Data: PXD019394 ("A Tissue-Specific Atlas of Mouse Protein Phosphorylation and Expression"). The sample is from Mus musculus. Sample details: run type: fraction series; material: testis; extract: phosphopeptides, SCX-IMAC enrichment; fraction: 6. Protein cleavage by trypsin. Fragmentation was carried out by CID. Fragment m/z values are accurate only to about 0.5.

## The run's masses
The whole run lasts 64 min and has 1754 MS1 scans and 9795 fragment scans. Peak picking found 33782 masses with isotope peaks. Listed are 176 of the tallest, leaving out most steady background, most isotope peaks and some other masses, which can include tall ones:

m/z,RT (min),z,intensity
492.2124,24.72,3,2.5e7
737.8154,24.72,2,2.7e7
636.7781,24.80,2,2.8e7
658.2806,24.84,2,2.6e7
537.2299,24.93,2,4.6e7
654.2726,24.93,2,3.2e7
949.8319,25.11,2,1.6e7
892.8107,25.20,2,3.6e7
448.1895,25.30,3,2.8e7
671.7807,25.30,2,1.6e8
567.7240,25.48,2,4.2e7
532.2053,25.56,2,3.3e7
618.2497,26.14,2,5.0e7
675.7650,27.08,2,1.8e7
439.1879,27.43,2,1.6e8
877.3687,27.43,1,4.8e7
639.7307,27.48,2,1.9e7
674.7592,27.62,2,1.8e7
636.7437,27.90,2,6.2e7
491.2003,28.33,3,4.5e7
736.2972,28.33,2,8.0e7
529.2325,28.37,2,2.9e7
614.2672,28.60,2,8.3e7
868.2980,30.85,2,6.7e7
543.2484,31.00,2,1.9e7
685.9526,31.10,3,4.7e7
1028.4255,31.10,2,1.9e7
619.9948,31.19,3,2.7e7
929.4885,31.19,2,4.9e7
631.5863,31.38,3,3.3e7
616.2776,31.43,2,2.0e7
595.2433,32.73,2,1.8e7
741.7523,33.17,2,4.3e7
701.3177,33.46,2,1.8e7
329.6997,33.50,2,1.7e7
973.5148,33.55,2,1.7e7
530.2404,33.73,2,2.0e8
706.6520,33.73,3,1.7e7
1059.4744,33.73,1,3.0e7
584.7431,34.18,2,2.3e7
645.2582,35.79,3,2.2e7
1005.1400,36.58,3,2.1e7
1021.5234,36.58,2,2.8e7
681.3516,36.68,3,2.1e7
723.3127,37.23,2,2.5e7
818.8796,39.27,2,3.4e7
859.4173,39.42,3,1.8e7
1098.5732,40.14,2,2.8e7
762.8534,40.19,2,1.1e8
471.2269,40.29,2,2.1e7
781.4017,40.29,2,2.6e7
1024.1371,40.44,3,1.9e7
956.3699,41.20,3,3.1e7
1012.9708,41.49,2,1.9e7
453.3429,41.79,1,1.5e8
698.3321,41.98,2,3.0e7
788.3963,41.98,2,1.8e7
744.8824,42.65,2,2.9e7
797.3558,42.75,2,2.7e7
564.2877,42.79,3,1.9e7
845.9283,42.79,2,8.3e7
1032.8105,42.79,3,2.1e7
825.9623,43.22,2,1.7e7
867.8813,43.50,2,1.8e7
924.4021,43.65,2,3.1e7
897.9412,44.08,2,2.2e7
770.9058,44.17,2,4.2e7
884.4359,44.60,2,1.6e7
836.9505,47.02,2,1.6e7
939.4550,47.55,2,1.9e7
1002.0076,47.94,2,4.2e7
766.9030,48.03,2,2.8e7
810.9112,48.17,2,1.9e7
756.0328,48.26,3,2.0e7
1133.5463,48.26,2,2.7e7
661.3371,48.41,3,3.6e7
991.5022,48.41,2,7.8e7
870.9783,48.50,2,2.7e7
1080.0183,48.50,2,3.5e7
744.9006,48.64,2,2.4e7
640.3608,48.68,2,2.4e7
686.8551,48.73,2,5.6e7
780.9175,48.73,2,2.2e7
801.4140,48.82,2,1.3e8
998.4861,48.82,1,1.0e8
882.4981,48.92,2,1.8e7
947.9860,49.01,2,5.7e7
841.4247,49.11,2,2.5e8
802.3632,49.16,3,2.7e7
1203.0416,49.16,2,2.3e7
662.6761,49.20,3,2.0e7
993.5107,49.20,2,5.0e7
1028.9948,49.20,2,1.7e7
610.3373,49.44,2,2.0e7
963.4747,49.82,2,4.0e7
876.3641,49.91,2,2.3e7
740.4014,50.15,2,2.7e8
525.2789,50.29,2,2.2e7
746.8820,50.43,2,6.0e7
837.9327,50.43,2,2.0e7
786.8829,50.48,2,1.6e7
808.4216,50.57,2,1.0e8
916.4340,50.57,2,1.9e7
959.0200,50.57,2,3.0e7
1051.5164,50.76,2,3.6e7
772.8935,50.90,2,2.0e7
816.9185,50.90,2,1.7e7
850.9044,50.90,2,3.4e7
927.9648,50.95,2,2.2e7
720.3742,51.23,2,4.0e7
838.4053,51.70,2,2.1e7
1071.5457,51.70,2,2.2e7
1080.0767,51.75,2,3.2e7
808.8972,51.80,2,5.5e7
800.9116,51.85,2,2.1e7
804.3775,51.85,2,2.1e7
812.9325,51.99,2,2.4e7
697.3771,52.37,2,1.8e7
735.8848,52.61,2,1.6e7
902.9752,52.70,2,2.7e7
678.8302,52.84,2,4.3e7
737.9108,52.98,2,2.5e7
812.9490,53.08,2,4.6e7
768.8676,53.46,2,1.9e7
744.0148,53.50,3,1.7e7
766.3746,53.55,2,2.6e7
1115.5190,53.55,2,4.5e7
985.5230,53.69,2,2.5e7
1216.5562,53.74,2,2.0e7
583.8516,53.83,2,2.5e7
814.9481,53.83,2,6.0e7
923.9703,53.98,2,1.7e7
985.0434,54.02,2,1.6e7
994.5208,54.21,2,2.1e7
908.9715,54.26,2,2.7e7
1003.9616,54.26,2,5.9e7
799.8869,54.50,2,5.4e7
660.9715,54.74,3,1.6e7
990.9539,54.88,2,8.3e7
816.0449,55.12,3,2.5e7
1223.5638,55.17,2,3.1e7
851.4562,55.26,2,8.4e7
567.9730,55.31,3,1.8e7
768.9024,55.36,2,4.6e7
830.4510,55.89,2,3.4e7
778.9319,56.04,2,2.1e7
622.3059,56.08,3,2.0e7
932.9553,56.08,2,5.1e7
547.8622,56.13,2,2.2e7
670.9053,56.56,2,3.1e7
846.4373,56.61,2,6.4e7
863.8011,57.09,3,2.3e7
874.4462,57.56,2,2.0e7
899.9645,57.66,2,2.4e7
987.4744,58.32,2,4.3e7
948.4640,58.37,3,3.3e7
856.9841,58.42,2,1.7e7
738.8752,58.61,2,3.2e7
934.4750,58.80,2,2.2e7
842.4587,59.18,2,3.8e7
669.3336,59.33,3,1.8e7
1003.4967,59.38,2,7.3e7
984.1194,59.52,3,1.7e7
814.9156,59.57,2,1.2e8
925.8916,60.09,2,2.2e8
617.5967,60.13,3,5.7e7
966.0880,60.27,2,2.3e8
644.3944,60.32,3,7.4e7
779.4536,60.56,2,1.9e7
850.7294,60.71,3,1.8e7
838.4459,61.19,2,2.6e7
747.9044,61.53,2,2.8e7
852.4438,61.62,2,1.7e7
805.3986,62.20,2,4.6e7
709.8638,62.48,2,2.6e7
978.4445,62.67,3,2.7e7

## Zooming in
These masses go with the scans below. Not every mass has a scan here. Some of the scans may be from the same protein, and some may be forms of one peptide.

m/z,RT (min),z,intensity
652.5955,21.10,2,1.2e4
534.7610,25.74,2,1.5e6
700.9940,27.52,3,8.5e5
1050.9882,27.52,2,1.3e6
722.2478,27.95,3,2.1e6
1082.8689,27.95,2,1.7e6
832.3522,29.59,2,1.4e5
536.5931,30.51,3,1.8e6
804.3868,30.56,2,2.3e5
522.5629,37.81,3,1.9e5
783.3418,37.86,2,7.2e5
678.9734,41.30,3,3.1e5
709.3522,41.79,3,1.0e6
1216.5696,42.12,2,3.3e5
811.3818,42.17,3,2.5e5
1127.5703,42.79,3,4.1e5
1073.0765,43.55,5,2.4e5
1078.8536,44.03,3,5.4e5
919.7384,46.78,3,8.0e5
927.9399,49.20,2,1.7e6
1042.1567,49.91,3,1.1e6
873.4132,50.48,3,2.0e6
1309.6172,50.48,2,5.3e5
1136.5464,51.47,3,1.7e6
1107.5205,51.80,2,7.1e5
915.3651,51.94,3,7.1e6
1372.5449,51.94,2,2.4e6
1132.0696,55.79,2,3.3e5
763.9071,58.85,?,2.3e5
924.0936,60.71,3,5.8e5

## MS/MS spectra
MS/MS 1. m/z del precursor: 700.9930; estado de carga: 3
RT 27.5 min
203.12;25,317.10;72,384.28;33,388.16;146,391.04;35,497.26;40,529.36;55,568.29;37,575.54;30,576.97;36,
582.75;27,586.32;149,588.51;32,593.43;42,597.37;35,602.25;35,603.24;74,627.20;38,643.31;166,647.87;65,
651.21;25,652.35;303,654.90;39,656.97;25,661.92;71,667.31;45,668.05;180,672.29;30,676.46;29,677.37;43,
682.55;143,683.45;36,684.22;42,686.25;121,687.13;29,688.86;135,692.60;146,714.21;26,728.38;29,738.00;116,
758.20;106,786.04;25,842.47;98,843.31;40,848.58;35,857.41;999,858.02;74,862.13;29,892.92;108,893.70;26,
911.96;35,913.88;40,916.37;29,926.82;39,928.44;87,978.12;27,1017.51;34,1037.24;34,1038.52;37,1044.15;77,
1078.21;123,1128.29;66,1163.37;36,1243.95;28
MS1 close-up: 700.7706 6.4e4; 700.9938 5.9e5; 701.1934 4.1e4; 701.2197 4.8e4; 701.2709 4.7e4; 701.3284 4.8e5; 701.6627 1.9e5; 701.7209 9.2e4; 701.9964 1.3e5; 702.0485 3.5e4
Best candidate: [Carbamyl]-SDAAPAASDSKPSSAEPAPSSK [0.85]
Source protein: Brain acid soluble protein 1 (Basp1, Q91XV3)
Peak identities:
ion	m/z
y6	586.32
y11^2	529.36
y12^2	593.43
y15^2	738.00
y18^2	857.41
y19^2	892.92
y20^2	928.44
b3	317.10
b4	388.16
b7	627.20
b8	714.21
b10	916.37
b16^2	758.20
b18^2	842.47
b21^2	978.12
y6-H2O	568.29
a8 or y14-NH3^2	686.25

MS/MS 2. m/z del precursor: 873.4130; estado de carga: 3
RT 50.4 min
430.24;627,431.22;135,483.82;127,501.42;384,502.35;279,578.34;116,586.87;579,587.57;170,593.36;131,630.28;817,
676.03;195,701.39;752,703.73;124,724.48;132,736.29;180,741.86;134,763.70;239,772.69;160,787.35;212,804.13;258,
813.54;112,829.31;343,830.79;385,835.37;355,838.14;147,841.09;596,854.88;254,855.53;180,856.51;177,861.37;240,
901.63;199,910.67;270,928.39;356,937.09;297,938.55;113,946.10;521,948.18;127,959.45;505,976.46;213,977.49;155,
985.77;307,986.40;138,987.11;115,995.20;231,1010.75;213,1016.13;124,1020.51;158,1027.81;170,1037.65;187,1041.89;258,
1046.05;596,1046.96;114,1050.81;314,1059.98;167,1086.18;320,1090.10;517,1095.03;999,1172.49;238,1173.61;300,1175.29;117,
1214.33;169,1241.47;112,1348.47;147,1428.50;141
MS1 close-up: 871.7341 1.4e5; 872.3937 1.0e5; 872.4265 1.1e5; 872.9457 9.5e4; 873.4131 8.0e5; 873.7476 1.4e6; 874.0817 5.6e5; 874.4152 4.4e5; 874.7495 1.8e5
Best candidate: S[Phospho]NSAPLIHGLSDSSPVFQAEAPSAR [0.65] / SNS[Phospho]APLIHGLSDSSPVFQAEAPSAR [0.35]
Same sequence; the site is what is uncertain.
Source protein: P2R1A-PPP2R2A-interacting phosphatase regulator 1 (Pabir1, Q9DB52)
Peak identities for the first candidate:
ion	m/z
y4	430.24
y5	501.42
y6	630.28
y7	701.39
y8	829.31
y9	976.46
y11	1172.49
y11^2	586.87
y18^2	928.39
y21^2	1090.10
b18^2	959.45
b19^2	995.20
b20^2	1059.98
b21^2	1095.03
b18-H3PO4^2	910.67
b19-H3PO4^2	946.10
b20-H3PO4^2	1010.75
b21-H3PO4^2	1046.05
b21-H2O^2	1086.18
b24-H3PO4^2	1173.61
b15^2 or b16-H3PO4^2	772.69
parent-H3PO4^3	841.09
y4 isotope	431.22
y9 isotope	977.49

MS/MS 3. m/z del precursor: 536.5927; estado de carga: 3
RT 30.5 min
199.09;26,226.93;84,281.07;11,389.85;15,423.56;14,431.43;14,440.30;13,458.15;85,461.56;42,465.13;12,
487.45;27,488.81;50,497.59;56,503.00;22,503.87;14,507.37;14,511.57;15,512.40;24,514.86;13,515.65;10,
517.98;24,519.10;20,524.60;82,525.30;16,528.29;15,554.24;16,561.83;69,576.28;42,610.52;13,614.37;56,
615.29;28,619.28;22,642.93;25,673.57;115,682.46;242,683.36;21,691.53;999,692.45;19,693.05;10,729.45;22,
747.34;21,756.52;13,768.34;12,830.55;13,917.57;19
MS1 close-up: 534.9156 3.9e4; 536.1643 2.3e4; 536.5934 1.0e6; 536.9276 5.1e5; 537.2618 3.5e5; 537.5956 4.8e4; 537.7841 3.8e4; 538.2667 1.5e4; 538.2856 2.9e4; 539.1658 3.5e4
Best candidate: PEPTEHSTDGVSVPR [0.99]
Source protein: Isoform 2 of Amino acid transporter heavy chain SLC3A2 (Slc3a2, P10852-2)
Peak identities:
ion	m/z
y4	458.15
y6	614.37
y7	729.45
y12^2	642.93
y13^2	691.53
y13^3	461.56
b2	226.93
b9^2	497.59
b12^2	619.28
y13-H2O^2	682.46
b9-H2O^2	488.81
a2	199.09
y6 isotope	615.29

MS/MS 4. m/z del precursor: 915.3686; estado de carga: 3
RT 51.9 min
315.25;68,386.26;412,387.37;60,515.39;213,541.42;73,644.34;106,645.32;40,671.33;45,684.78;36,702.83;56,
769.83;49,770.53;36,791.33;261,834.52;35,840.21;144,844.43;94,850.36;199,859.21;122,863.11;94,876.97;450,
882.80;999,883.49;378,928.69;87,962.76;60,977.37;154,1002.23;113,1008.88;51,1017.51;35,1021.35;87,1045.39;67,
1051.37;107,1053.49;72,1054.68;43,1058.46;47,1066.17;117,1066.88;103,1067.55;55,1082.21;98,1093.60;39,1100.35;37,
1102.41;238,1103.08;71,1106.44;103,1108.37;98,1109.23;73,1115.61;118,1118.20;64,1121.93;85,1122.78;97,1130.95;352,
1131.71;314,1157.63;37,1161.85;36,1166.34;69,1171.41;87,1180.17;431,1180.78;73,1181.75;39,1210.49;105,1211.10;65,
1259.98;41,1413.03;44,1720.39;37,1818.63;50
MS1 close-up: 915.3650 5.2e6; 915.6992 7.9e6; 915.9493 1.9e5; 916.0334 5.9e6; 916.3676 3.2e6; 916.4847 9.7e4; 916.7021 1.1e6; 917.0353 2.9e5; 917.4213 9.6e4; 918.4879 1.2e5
Best candidate: LLWKPS[Phospho]GDFTDS[Phospho]ESDDFEEPGGR [0.55] / LLWKPSGDFT[Phospho]DS[Phospho]ESDDFEEPGGR [0.15] / LLWKPS[Phospho]GDFT[Phospho]DSESDDFEEPGGR [0.10] / LLWKPS[Phospho]GDFTDSES[Phospho]DDFEEPGGR [0.10]
Same sequence; the site is what is uncertain.
Source protein: Glycerol-3-phosphate acyltransferase 2, mitochondrial (Gpat2, Q14DK4)
Peak identities for the first candidate:
ion	m/z
y4	386.26
y5	515.39
y6	644.34
y7	791.33
y9	1021.35
y10	1108.37
y12^2	702.83
y19^2	1102.41
y20^2	1166.34
y21^3	840.21
b4	541.42
b17^2	1051.37
b18^2	1115.61
b19^2	1180.17
y19-H3PO4^2	1053.49
y19-H2O^2	1093.60
y20-H2O^2	1157.63
y21-H3PO4^2	1210.49
b7-H2O	844.43
b13-H3PO4^2	769.83
b16-H3PO4^2	928.69
b17-H3PO4^2	1002.23
b18-H3PO4^2	1066.88
b19-H3PO4^2	1130.95
b8 or b16^2	977.37
b9-H2O or b18-H2O^2	1106.44
b19-NH3^2 or b19-H2O^2	1171.41
parent-H3PO4^3	882.80
y4 isotope	387.37
y6 isotope	645.32
y10 isotope	1109.23

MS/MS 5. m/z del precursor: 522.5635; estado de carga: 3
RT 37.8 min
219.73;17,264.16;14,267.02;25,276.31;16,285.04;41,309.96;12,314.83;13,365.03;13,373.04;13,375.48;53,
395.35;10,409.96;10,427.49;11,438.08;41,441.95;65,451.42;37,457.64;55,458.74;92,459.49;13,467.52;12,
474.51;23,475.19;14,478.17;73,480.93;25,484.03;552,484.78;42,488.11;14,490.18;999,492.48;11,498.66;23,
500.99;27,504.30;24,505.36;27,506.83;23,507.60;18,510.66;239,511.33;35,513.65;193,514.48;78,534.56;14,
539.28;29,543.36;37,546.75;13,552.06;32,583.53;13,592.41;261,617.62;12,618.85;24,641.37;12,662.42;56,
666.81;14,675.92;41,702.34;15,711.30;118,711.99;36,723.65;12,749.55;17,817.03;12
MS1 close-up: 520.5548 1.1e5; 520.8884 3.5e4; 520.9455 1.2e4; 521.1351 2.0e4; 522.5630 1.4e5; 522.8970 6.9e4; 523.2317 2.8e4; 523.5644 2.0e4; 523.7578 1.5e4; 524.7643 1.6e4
Best candidate: GSAS[Phospho]PGLS[Phospho]PLTPGHK [0.98]
Source protein: Telomere-associated protein RIF1 (Rif1, Q6PR54)
Peak identities:
ion	m/z
y5	539.28
y7^2	375.48
y8^2	458.74
y11^2	592.41
y12^2	675.92
y13^2	711.30
b9^2	457.64
y11-H3PO4^2	543.36
y13-H3PO4^2	662.42
b4-H3PO4	285.04
parent-H3PO4^3	490.18

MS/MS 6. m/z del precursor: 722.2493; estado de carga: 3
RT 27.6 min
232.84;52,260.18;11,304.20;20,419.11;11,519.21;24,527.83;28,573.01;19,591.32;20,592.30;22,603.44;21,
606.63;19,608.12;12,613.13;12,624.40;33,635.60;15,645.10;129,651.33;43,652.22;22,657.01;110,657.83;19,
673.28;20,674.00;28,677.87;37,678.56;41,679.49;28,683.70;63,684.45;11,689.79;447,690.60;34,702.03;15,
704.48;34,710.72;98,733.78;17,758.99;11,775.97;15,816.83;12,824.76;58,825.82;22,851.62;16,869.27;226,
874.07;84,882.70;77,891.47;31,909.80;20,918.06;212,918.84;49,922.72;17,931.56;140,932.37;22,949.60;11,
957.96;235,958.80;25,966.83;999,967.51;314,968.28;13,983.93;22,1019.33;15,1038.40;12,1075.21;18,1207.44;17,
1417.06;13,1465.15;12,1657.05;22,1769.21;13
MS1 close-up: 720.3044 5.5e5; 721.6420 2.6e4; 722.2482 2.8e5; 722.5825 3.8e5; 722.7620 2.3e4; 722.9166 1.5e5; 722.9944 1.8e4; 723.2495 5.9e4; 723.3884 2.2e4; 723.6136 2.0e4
Best candidate: TMADNS[Phospho]S[Phospho]DEYEEDNKEK [0.95]
Source protein: Intraflagellar transport protein 46 homolog (Ift46, A0A5F8MPR6)
Peak identities:
ion	m/z
y7	891.47
y8^2	527.83
y9^2	592.30
y13^2	874.07
y14^2	931.56
y15^2	966.83
y15^3	645.10
y14-H3PO4^2	882.70
y15-H3PO4^2	918.06
y15-H2O^2	957.96
parent-H3PO4^3	689.79

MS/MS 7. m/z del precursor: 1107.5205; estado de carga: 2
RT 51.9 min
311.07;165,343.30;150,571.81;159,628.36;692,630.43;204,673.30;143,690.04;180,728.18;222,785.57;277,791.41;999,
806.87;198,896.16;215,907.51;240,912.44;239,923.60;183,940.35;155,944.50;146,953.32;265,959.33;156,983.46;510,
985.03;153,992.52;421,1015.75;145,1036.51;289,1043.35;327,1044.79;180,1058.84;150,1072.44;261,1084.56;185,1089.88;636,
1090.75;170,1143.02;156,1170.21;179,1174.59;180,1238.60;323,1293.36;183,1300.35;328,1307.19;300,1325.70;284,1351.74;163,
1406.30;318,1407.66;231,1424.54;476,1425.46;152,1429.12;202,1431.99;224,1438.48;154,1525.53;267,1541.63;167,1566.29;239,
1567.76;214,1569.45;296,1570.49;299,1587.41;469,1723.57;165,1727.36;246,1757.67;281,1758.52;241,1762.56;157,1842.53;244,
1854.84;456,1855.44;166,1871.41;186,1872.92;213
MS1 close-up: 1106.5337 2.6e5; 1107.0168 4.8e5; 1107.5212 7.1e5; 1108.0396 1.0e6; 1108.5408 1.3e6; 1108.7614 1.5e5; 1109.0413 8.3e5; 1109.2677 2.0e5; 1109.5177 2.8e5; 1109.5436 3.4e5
Best candidate: MVQQ[Deamidated]C[Carbamidomethyl]C[Carbamidomethyl]TYVEEITDLPVK [0.35] / MVQ[Deamidated]QC[Carbamidomethyl]C[Carbamidomethyl]TYVEEITDLPVK [0.10]
Same sequence; the site is what is uncertain.
Source protein: 26S proteasome non-ATPase regulatory subunit 12 (Psmd12, Q9D8W5), if the peptide is right
Peak identities for the first candidate:
ion	m/z
y3	343.30
y7	785.57
y9	1043.35
y10^2	571.81
y12	1406.30
y16^2	992.52
b8	1072.44
b10	1300.35
b15	1871.41
y16-H2O^2	983.46
b12-NH3	1525.53

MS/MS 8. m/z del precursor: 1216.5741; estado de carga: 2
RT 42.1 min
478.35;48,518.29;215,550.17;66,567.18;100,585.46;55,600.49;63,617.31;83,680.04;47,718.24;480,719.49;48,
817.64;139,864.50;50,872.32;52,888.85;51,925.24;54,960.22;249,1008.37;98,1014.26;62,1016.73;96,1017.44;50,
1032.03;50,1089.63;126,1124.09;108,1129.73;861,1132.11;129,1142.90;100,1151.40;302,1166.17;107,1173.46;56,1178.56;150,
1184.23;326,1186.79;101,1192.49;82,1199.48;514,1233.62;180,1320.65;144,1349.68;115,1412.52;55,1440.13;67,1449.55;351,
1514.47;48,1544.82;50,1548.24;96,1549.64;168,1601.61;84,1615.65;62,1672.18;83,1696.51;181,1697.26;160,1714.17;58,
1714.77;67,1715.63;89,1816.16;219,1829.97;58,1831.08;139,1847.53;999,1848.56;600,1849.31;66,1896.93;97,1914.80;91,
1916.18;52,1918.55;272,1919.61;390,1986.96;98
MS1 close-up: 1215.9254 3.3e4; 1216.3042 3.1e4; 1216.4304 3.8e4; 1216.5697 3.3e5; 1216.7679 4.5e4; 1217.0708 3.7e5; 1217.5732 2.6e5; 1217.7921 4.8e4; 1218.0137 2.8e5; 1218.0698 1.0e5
Best candidate: SSPEIAPSDVTDESEAVTVAGNEK [0.99]
Source protein: Epidermal growth factor receptor substrate 15 (Eps15, P42567)
Peak identities:
ion	m/z
y5	518.29
y6	617.31
y7	718.24
y8	817.64
y10	1017.44
y12	1233.62
y14	1449.55
y18	1847.53
y19	1918.55
y19^2	960.22
y20^2	1016.73
y22^2	1129.73
b6	585.46
b12	1199.48
b15	1544.82
b16	1615.65
b17	1714.77
b19	1914.80
y18-H2O	1829.97
b6-H2O	567.18
b17-H2O	1696.51
b19-H2O	1896.93
b17 isotope	1715.63
y18 isotope	1848.56

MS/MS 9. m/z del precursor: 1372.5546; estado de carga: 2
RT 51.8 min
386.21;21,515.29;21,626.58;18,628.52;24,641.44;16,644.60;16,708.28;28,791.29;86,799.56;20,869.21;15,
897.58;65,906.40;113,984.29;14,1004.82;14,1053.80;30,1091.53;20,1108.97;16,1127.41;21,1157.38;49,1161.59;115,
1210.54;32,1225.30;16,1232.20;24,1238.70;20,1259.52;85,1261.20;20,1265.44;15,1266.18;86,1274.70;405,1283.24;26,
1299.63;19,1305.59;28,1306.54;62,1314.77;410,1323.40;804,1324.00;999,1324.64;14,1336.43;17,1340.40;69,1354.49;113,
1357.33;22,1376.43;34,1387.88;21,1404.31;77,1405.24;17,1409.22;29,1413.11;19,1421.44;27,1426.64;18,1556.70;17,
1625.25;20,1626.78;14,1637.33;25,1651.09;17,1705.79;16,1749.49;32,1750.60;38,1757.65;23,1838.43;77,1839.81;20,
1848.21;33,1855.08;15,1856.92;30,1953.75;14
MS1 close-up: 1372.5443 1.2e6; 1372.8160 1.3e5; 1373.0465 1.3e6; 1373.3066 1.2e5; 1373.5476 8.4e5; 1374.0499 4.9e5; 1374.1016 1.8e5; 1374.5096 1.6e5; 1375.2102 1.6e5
Best candidate: LLWKPSGDFT[Phospho]DSES[Phospho]DDFEEPGGR [0.45] / LLWKPS[Phospho]GDFTDSES[Phospho]DDFEEPGGR [0.25] / LLWKPSGDFT[Phospho]DS[Phospho]ESDDFEEPGGR [0.15] / LLWKPS[Phospho]GDFTDS[Phospho]ESDDFEEPGGR [0.10]
Same sequence; the site is what is uncertain.
Source protein: Glycerol-3-phosphate acyltransferase 2, mitochondrial (Gpat2, Q14DK4)
Peak identities for the first candidate:
ion	m/z
y4	386.21
y5	515.29
y7	791.29
y8	906.40
y12	1404.31
y21^2	1259.52
b8	897.58
b11	1340.40
b15	1838.43
y12-H3PO4	1306.54
y13-H3PO4	1421.44
y15-H3PO4	1749.49
y20-H2O^2	1157.38
y21-H3PO4^2	1210.54
b6-NH3	708.28
b10-H3PO4	1127.41
parent-H3PO4^2	1324.00
y12 isotope	1405.24
y15-H3PO4 isotope	1750.60

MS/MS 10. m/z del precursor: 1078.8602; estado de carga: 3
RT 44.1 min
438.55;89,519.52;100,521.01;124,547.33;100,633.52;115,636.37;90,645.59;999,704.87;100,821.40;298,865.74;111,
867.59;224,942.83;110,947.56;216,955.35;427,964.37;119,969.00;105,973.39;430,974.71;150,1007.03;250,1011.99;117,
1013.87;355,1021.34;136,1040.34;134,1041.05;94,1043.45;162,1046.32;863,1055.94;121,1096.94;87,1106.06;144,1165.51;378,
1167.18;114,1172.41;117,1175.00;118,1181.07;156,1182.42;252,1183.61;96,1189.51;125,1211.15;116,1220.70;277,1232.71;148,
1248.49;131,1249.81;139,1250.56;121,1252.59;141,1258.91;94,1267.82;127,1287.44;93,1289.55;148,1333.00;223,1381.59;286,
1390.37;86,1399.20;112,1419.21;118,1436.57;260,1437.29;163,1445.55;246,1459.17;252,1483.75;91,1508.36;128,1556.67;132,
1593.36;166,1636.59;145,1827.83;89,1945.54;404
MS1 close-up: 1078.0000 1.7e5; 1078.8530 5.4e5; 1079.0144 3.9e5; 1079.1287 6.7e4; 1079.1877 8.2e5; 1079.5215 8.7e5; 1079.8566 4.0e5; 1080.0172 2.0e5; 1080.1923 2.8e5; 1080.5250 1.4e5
Best candidate: GAAAADLLSSS[Phospho]PESQHGGTQPPGGGQPLLQPTK [0.75] / GAAAADLLSS[Phospho]SPESQHGGTQPPGGGQPLLQPTK [0.05]
Same sequence; the site is what is uncertain.
Source protein: Tyrosine-protein phosphatase non-receptor type 23 (Ptpn23, Q6PB44), if the peptide is right
Peak identities for the first candidate:
ion	m/z
y13	1289.55
y13^2	645.59
y19^3	633.52
y22^2	1106.06
y23^2	1189.51
b20	1945.54
b20^2	973.39
b29^2	1381.59
b17-H2O^2	821.40
b26-H2O^2	1211.15
y26^2 or b29-H3PO4^2	1333.00
b31-H3PO4^2 or b30^2	1445.55
parent-H3PO4^3	1046.32

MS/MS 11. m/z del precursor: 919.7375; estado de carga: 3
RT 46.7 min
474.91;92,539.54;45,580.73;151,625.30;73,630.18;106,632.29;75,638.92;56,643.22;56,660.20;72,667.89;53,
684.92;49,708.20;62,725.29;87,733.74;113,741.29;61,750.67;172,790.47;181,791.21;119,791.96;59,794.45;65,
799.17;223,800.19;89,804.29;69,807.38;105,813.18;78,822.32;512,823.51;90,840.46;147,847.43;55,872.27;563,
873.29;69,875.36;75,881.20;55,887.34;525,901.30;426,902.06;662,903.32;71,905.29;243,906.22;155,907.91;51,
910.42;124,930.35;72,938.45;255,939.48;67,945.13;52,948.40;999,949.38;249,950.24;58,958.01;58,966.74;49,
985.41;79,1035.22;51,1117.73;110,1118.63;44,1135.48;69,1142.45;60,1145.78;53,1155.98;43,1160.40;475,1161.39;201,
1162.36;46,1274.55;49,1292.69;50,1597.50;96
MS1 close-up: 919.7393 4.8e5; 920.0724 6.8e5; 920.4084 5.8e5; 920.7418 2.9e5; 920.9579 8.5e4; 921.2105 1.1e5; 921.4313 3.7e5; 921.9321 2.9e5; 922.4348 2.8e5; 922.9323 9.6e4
Best candidate: EDS[Phospho]RGSLIPEGATGFPDPGSTSENTR [0.65] / EDSRGS[Phospho]LIPEGATGFPDPGSTSENTR [0.20]
Same sequence; the site is what is uncertain.
Source protein: Dedicator of cytokinesis protein 11 (Dock11, A2AF47)
Peak identities for the first candidate:
ion	m/z
y7	794.45
y9	948.40
y9^2	474.91
y11	1160.40
y11^2	580.73
y14^2	733.74
b5	625.30
b8	938.45
b9	1035.22
b15	1597.50
y9-H2O	930.35
y11-H2O	1142.45
y18-H2O^2	901.30
y19-H2O^2	958.01
b7-H2O	807.38
b8-H3PO4	840.46
b12-H2O	1274.55
b15-H3PO4^2	750.67
b15-H2O^2	790.47
b23-H3PO4^2	1135.48
b16-H3PO4^2 or b15^2	799.17
b17^2 or b18-H3PO4^2	905.29
y18^2 or a8	910.42
parent-H3PO4^3	887.34
b8 isotope	939.48
y9 isotope	949.38
y11 isotope	1161.39

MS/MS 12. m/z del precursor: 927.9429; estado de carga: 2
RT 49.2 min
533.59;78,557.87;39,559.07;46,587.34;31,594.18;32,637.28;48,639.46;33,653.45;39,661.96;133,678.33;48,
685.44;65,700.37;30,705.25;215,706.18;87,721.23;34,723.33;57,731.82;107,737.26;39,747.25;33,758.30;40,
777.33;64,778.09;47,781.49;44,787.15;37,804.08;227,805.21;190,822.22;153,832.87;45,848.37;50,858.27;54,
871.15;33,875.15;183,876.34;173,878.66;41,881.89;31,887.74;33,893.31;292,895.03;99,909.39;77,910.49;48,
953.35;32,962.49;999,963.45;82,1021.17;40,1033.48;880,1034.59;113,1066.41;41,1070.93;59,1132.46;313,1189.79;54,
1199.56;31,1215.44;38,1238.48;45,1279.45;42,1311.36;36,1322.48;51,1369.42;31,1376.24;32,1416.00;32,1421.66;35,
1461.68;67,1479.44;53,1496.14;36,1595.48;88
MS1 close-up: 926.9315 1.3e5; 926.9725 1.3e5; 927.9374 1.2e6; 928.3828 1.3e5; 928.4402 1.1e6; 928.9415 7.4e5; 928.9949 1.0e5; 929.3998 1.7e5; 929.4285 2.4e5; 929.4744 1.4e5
Best candidate: EGDC[Carbamidomethyl]NFVAPQGFSSVIK [0.99]
Source protein: Renalase (Rnls, A7RDN6)
Peak identities:
ion	m/z
y7	737.26
y9	962.49
y10	1033.48
y11	1132.46
y14^2	777.33
b6	723.33
b7	822.22
b8	893.31
b12	1322.48
b15	1595.48
y8-NH3	848.37
b5-NH3	559.07
b6-H2O	705.25
b7-H2O	804.08
b8-H2O	875.15
b14-NH3	1479.44
y9 isotope	963.45
y10 isotope	1034.59

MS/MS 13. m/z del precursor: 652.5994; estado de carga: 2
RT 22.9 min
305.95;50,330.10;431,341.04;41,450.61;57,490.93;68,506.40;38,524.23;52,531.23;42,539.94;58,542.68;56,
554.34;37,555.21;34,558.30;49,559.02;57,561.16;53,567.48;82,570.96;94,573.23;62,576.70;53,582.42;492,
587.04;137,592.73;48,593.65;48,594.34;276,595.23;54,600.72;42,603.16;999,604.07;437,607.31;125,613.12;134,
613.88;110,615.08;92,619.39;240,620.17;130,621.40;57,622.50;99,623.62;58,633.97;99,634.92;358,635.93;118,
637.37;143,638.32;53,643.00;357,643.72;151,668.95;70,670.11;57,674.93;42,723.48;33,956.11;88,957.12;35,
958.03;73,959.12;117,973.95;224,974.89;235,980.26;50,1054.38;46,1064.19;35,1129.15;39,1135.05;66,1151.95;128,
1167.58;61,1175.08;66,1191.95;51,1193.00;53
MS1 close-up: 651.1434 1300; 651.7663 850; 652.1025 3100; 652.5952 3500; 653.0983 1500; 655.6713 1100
Best candidate: unknown

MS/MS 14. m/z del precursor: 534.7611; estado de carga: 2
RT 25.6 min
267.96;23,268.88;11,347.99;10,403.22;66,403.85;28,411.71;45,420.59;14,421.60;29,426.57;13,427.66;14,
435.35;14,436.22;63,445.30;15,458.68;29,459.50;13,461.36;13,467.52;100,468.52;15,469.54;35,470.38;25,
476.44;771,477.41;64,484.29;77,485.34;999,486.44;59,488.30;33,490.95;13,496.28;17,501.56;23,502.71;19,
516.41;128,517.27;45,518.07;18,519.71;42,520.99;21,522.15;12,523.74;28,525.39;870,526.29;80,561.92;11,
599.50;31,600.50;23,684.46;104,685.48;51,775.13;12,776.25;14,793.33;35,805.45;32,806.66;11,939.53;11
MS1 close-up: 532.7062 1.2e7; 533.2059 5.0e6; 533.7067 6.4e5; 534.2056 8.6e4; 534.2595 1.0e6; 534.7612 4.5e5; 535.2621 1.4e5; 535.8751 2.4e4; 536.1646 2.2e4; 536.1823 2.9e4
Best candidate: no peptide assigned

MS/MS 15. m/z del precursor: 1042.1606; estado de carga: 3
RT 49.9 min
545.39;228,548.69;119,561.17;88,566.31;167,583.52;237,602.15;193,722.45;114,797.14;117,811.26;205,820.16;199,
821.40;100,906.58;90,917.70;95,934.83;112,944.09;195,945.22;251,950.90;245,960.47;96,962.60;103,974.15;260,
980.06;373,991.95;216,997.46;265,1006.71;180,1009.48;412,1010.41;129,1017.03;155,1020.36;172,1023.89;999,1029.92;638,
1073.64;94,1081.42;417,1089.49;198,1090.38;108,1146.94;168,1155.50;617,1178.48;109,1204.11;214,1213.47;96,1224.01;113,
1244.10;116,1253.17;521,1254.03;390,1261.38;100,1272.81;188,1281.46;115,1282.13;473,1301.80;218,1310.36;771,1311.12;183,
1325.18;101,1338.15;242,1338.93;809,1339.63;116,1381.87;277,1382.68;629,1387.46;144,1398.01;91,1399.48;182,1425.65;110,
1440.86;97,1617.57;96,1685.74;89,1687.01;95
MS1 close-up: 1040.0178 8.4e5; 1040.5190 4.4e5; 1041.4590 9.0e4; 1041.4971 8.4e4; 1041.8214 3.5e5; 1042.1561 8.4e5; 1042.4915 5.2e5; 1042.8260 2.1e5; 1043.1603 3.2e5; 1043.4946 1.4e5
Best candidate: ADSSSGGGPVFSSTGILEQGLSPGDSS[Phospho]PPKPK as its M+1 isotope [0.50] / ADSSSGGGPVFSSTGILEQGLS[Phospho]PGDSSPPKPK as its M+1 isotope [0.30] / ADSSSGGGPVFSSTGILEQGLSPGDS[Phospho]SPPKPK as its M+1 isotope [0.10]
Same sequence; the site is what is uncertain.
Source protein: Rho GTPase-activating protein 17 (Arhgap17, Q3UIA2)
Peak identities for the first candidate:
ion	m/z
y5	566.31
y7	820.16
y10	1089.49
y10^2	545.39
y18^2	944.09
y21^2	1081.42
y24^2	1253.17
y25^2	1282.13
y26^2	1310.36
y27^2	1338.93
y29^2	1425.65
y29^3	950.90
y30^3	980.06
b11	962.60
b30^2	1440.86
y7-H3PO4	722.45
y26-H3PO4^2	1261.38
y22^2 or y23-H3PO4^2	1155.50
parent-H3PO4^3	1009.48
y10 isotope	1090.38

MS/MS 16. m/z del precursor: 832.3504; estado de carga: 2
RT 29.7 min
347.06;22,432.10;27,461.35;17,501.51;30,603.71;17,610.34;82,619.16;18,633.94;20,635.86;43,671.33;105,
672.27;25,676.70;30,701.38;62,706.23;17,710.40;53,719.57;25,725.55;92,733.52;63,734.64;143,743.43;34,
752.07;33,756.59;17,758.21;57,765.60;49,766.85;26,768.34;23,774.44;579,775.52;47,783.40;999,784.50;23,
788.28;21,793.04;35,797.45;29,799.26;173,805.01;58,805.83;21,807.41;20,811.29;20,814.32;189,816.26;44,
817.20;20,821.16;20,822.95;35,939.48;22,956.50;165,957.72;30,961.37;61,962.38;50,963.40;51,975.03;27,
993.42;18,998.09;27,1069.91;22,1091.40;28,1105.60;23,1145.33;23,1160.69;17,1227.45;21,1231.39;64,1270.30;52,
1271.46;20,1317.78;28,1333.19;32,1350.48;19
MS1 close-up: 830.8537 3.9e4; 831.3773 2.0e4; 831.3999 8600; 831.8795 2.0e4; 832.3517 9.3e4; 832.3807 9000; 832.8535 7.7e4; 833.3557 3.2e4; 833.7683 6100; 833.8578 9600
Best candidate: KSS[Phospho]TGS[Phospho]PTSPINAEK [0.35] / KS[Phospho]STGS[Phospho]PTSPINAEK [0.30] / KSST[Phospho]GS[Phospho]PTSPINAEK [0.15] / KS[Phospho]S[Phospho]TGSPTSPINAEK [0.05]
Same sequence; the site is what is uncertain.
Source protein: Myosin light chain kinase, smooth muscle (Mylk, Q6PDN3)
Peak identities for the first candidate:
ion	m/z
y3	347.06
y6	671.33
y7	758.21
y9	956.50
y14^2	768.34
b7	805.01
y9-NH3	939.48
y13-H3PO4	1350.48
b14-H3PO4^2	710.40
b12-H3PO4^2 or b6-H3PO4	610.34
parent-H3PO4^2	783.40
y6 isotope	672.27
b7 isotope	805.83

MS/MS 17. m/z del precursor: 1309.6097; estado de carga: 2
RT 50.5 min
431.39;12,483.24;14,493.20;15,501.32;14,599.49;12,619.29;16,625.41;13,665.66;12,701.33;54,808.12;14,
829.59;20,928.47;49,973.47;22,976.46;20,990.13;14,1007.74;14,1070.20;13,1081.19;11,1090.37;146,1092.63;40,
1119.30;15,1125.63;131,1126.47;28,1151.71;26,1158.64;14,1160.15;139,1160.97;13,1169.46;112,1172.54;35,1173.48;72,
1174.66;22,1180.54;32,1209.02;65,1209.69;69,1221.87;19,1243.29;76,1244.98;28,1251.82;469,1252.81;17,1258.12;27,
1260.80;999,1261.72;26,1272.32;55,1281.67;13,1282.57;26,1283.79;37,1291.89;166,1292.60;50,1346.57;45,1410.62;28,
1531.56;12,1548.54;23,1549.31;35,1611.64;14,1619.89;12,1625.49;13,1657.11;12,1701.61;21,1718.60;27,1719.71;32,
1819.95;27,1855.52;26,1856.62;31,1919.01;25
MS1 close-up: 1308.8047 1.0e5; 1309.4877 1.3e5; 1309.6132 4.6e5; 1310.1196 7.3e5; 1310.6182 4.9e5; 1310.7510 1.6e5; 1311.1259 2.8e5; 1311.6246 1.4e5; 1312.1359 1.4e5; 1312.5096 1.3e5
Best candidate: SNS[Phospho]APLIHGLSDSSPVFQAEAPSAR [0.80] / S[Phospho]NSAPLIHGLSDSSPVFQAEAPSAR [0.20]
Same sequence; the site is what is uncertain.
Source protein: P2R1A-PPP2R2A-interacting phosphatase regulator 1 (Pabir1, Q9DB52)
Peak identities for the first candidate:
ion	m/z
y7	701.33
y8	829.59
y9	976.46
y11	1172.54
y13	1346.57
y15	1548.54
y17	1718.60
y18^2	928.47
y21^2	1090.37
y22^2	1125.63
y23^2	1209.02
b12	1272.32
y17-NH3	1701.61
y23-H3PO4^2	1160.15
b18-H3PO4	1819.95
b24-H3PO4^2	1173.48
parent-H3PO4^2	1260.80
y17 isotope	1719.71

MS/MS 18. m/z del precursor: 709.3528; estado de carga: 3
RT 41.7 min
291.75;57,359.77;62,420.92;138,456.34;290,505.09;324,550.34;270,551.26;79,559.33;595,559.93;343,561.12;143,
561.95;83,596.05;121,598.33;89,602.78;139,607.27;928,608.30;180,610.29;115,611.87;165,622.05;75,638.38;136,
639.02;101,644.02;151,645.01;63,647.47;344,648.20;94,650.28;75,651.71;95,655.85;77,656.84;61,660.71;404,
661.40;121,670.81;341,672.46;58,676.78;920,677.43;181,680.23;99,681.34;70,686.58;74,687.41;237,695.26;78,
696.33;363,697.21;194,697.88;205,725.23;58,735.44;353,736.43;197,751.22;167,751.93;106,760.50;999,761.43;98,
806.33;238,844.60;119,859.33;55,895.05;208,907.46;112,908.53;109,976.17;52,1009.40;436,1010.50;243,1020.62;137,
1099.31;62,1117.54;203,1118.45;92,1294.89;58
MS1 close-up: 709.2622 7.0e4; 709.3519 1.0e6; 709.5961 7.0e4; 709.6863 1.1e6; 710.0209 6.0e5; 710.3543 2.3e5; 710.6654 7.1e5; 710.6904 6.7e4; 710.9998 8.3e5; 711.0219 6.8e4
Best candidate: S[Phospho]PPRASYVAPLTAQPATYR [0.95]
Source protein: RNA-binding protein 14 (Rbm14, Q8C2Q3)
Peak identities:
ion	m/z
y5	607.27
y6	735.44
y7	806.33
y8	907.46
y9	1020.62
y10	1117.54
y10^2	559.33
b9	1009.40
b9^2	505.09
b11^2	610.29
b12^2	660.71
b13^2	696.33
b14^2	760.50
b16^2	844.60
b17^2	895.05
y10-H2O^2	550.34
b8-H3PO4^2	420.92
b9-H3PO4^2	456.34
b12-H3PO4^2	611.87
b13-H3PO4^2	647.47
b13-H2O^2	687.41
a6	648.20
parent-H3PO4^3	676.78
y5 isotope	608.30
y6 isotope	736.43
b9 isotope	1010.50
y10 isotope	1118.45

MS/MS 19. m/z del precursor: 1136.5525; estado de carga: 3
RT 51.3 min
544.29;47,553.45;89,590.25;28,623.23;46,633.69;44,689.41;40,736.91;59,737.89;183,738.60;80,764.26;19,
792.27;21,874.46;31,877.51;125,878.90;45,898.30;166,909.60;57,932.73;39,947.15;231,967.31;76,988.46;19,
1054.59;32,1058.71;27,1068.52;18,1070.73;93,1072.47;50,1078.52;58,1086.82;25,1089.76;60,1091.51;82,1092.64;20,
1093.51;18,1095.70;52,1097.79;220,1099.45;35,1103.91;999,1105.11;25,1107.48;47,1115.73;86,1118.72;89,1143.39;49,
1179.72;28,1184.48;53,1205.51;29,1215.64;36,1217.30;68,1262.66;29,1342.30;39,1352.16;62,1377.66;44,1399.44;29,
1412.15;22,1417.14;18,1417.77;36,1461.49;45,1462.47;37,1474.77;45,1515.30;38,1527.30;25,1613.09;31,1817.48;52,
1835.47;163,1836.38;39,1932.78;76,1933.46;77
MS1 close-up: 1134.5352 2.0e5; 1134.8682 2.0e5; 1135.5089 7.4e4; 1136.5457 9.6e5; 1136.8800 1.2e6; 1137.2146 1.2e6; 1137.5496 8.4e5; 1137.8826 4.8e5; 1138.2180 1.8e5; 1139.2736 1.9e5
Best candidate: YSVHS[Phospho]IDTAATSTTPPGS[Phospho]PPPPPPLPEPPVLK [0.40] / YS[Phospho]VHSIDTAATSTTPPGS[Phospho]PPPPPPLPEPPVLK [0.20] / YSVHSIDTAATSTT[Phospho]PPGS[Phospho]PPPPPPLPEPPVLK [0.10] / YSVHSIDT[Phospho]AATSTTPPGS[Phospho]PPPPPPLPEPPVLK [0.10]
Same sequence; the site is what is uncertain.
Source protein: Death-inducer obliterator 1 (Dido1, Q8C9B9), if the peptide is right
Peak identities for the first candidate:
ion	m/z
y5	553.45
y10	1086.82
y13^2	689.41
y14	1474.77
y14^2	737.89
y18^2	947.15
y21^2	1091.51
y28^2	1461.49
b9	1054.59
y8-H2O	874.46
y12-H2O	1262.66
y28-H3PO4^2	1412.15
b10-H2O	1107.48
b12-H3PO4	1215.64
b14-H3PO4	1417.77
b19-H3PO4	1932.78
y18-H3PO4^2 or y17^2	898.30
parent-H3PO4^3	1103.91

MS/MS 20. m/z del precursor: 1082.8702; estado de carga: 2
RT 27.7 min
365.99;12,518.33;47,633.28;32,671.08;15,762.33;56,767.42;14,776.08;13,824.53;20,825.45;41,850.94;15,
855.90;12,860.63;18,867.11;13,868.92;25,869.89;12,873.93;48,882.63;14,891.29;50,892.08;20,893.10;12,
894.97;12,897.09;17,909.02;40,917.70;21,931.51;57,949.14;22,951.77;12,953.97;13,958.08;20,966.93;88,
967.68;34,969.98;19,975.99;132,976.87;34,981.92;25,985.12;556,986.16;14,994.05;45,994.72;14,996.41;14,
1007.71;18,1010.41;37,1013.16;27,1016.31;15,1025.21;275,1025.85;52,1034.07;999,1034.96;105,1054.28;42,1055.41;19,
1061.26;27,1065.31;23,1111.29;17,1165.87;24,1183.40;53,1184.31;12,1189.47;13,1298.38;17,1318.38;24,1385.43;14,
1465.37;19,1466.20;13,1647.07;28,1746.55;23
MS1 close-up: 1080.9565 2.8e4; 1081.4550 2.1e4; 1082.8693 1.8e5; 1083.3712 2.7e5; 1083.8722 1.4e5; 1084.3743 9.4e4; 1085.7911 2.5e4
Same neutral mass as scan 6, in a different charge state and at about the same time. Shared peaks include that scan's y7, y13^2, y14^2 and y15^2.
Best candidate: TMADNS[Phospho]S[Phospho]DEYEEDNKEK [0.99]
Source protein: Intraflagellar transport protein 46 homolog (Ift46, A0A5F8MPR6)
Peak identities:
ion	m/z
y4	518.33
y5	633.28
y6	762.33
y7	891.29
y8	1054.28
y9	1183.40
y13	1746.55
y13^2	873.93
y14^2	931.51
y15^2	966.93
b8	981.92
y15-H3PO4^2	917.70
b9-H3PO4	1013.16
parent-H3PO4^2	1034.07
y8 isotope	1055.41
y9 isotope	1184.31

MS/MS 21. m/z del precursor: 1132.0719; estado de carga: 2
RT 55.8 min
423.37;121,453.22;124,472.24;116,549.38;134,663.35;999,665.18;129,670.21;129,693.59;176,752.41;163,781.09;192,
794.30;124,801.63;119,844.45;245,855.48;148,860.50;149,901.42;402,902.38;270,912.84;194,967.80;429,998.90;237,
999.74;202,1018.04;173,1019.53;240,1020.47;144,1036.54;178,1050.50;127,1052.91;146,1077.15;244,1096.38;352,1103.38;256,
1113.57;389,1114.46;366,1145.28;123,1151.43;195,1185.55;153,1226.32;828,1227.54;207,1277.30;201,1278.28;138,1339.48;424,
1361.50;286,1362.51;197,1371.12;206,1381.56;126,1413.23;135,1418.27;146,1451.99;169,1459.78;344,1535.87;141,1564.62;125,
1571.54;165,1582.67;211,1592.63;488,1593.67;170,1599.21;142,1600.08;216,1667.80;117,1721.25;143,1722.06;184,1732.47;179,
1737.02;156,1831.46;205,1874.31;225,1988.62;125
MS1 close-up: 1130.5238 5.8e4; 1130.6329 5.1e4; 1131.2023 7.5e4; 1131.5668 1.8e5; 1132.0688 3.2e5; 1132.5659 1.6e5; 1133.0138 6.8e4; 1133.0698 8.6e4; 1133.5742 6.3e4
Best candidate: LVDNVEGPVISSNGSMPLMFR as its M+1 isotope [0.99]
Source protein: Spindle and centriole-associated protein 1 (Spice1, Q8C804)
Peak identities:
ion	m/z
y3	453.22
y5	663.35
y6	794.30
y11	1226.32
y12	1339.48
y14	1535.87
y15	1592.63
y18^2	967.80
b6	670.21
b10	1036.54
b14	1381.56
b10-NH3	1019.53
b16-NH3	1582.67
b10-NH3 isotope	1020.47
y15 isotope	1593.67

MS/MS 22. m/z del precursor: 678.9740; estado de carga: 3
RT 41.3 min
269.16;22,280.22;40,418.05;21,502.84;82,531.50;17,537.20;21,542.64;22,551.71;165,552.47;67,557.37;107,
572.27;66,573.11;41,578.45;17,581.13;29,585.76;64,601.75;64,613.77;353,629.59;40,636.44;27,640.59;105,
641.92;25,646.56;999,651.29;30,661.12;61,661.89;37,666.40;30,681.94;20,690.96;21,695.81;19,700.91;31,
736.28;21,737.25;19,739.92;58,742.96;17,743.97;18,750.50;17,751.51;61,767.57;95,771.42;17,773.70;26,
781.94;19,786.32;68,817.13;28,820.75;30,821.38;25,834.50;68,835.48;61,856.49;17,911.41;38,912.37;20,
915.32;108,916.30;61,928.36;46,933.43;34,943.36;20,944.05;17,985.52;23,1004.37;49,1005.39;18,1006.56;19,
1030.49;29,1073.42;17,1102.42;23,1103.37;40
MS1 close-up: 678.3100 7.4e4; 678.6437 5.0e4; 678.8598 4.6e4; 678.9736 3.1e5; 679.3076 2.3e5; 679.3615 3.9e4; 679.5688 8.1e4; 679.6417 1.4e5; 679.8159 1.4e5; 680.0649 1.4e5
Best candidate: KAS[Phospho]S[Phospho]TAKVPAS[Phospho]PLPGLDR [0.70] / KAS[Phospho]ST[Phospho]AKVPAS[Phospho]PLPGLDR [0.20]
Same sequence; the site is what is uncertain.
Source protein: Serine/threonine-protein kinase MARK2 (Mark2, Q05512)
Peak identities for the first candidate:
ion	m/z
y5	557.37
y7	767.57
y13^2	700.91
y14^2	751.51
b7	834.50
b8	933.43
b9	1030.49
b15^2	817.13
b5-H3PO4	537.20
b8-H2O	915.32
b11-H3PO4^2	585.76
b13-H3PO4^2	690.96
b10^2 or y10^2	551.71
parent-H3PO4^3	646.56
b8-H2O isotope	916.30

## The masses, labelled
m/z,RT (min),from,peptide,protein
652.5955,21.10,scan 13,no label,-
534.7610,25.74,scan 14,no label,-
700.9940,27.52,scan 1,[Carbamyl]-SDAAPAASDSKPSSAEPAPSSK,Basp1
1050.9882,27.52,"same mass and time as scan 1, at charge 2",[Carbamyl]-SDAAPAASDSKPSSAEPAPSSK,Basp1
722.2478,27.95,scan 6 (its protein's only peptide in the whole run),TMADNS[Phospho]S[Phospho]DEYEEDNKEK,Ift46 (rests on one peptide)
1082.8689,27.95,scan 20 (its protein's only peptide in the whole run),TMADNS[Phospho]S[Phospho]DEYEEDNKEK,Ift46 (rests on one peptide)
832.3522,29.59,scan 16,KSS[Phospho]TGS[Phospho]PTSPINAEK (site uncertain),Mylk
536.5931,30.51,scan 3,PEPTEHSTDGVSVPR,Slc3a2
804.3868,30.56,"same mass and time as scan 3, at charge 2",PEPTEHSTDGVSVPR,Slc3a2
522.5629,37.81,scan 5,GSAS[Phospho]PGLS[Phospho]PLTPGHK,Rif1
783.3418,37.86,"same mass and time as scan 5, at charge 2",GSAS[Phospho]PGLS[Phospho]PLTPGHK,Rif1
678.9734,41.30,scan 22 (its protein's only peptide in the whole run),KAS[Phospho]S[Phospho]TAKVPAS[Phospho]PLPGLDR (site uncertain),Mark2 (rests on one peptide)
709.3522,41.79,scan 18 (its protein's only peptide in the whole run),S[Phospho]PPRASYVAPLTAQPATYR,Rbm14 (rests on one peptide)
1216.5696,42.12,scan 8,SSPEIAPSDVTDESEAVTVAGNEK,Eps15
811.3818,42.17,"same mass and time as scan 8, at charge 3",SSPEIAPSDVTDESEAVTVAGNEK,Eps15
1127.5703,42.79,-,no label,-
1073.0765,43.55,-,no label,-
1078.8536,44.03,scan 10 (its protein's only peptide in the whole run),GAAAADLLSSS[Phospho]PESQHGGTQPPGGGQPLLQPTK (uncertain),"Ptpn23, if the peptide is right (rests on one peptide)"
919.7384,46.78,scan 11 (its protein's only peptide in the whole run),EDS[Phospho]RGSLIPEGATGFPDPGSTSENTR (site uncertain),Dock11 (rests on one peptide)
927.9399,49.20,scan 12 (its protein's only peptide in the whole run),EGDC[Carbamidomethyl]NFVAPQGFSSVIK,Rnls (rests on one peptide)
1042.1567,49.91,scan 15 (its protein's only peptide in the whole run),ADSSSGGGPVFSSTGILEQGLSPGDSS[Phospho]PPKPK as its M+1 isotope (site uncertain),Arhgap17 (rests on one peptide)
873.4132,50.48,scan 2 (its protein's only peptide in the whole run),S[Phospho]NSAPLIHGLSDSSPVFQAEAPSAR (site uncertain),Pabir1 (rests on one peptide)
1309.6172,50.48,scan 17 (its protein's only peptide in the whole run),SNS[Phospho]APLIHGLSDSSPVFQAEAPSAR (site uncertain),Pabir1 (rests on one peptide)
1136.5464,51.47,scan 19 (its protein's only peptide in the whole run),YSVHS[Phospho]IDTAATSTTPPGS[Phospho]PPPPPPLPEPPVLK (only a guess),"Dido1, if the peptide is right (rests on one peptide)"
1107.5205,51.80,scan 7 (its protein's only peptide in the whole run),MVQQ[Deamidated]C[Carbamidomethyl]C[Carbamidomethyl]TYVEEITDLPVK (only a guess),"Psmd12, if the peptide is right (rests on one peptide)"
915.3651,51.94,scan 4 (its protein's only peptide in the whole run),LLWKPS[Phospho]GDFTDS[Phospho]ESDDFEEPGGR (site uncertain),Gpat2 (rests on one peptide)
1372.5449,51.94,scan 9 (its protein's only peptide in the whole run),LLWKPSGDFT[Phospho]DSES[Phospho]DDFEEPGGR (site uncertain),Gpat2 (rests on one peptide)
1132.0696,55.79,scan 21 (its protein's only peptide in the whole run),LVDNVEGPVISSNGSMPLMFR as its M+1 isotope,Spice1 (rests on one peptide)
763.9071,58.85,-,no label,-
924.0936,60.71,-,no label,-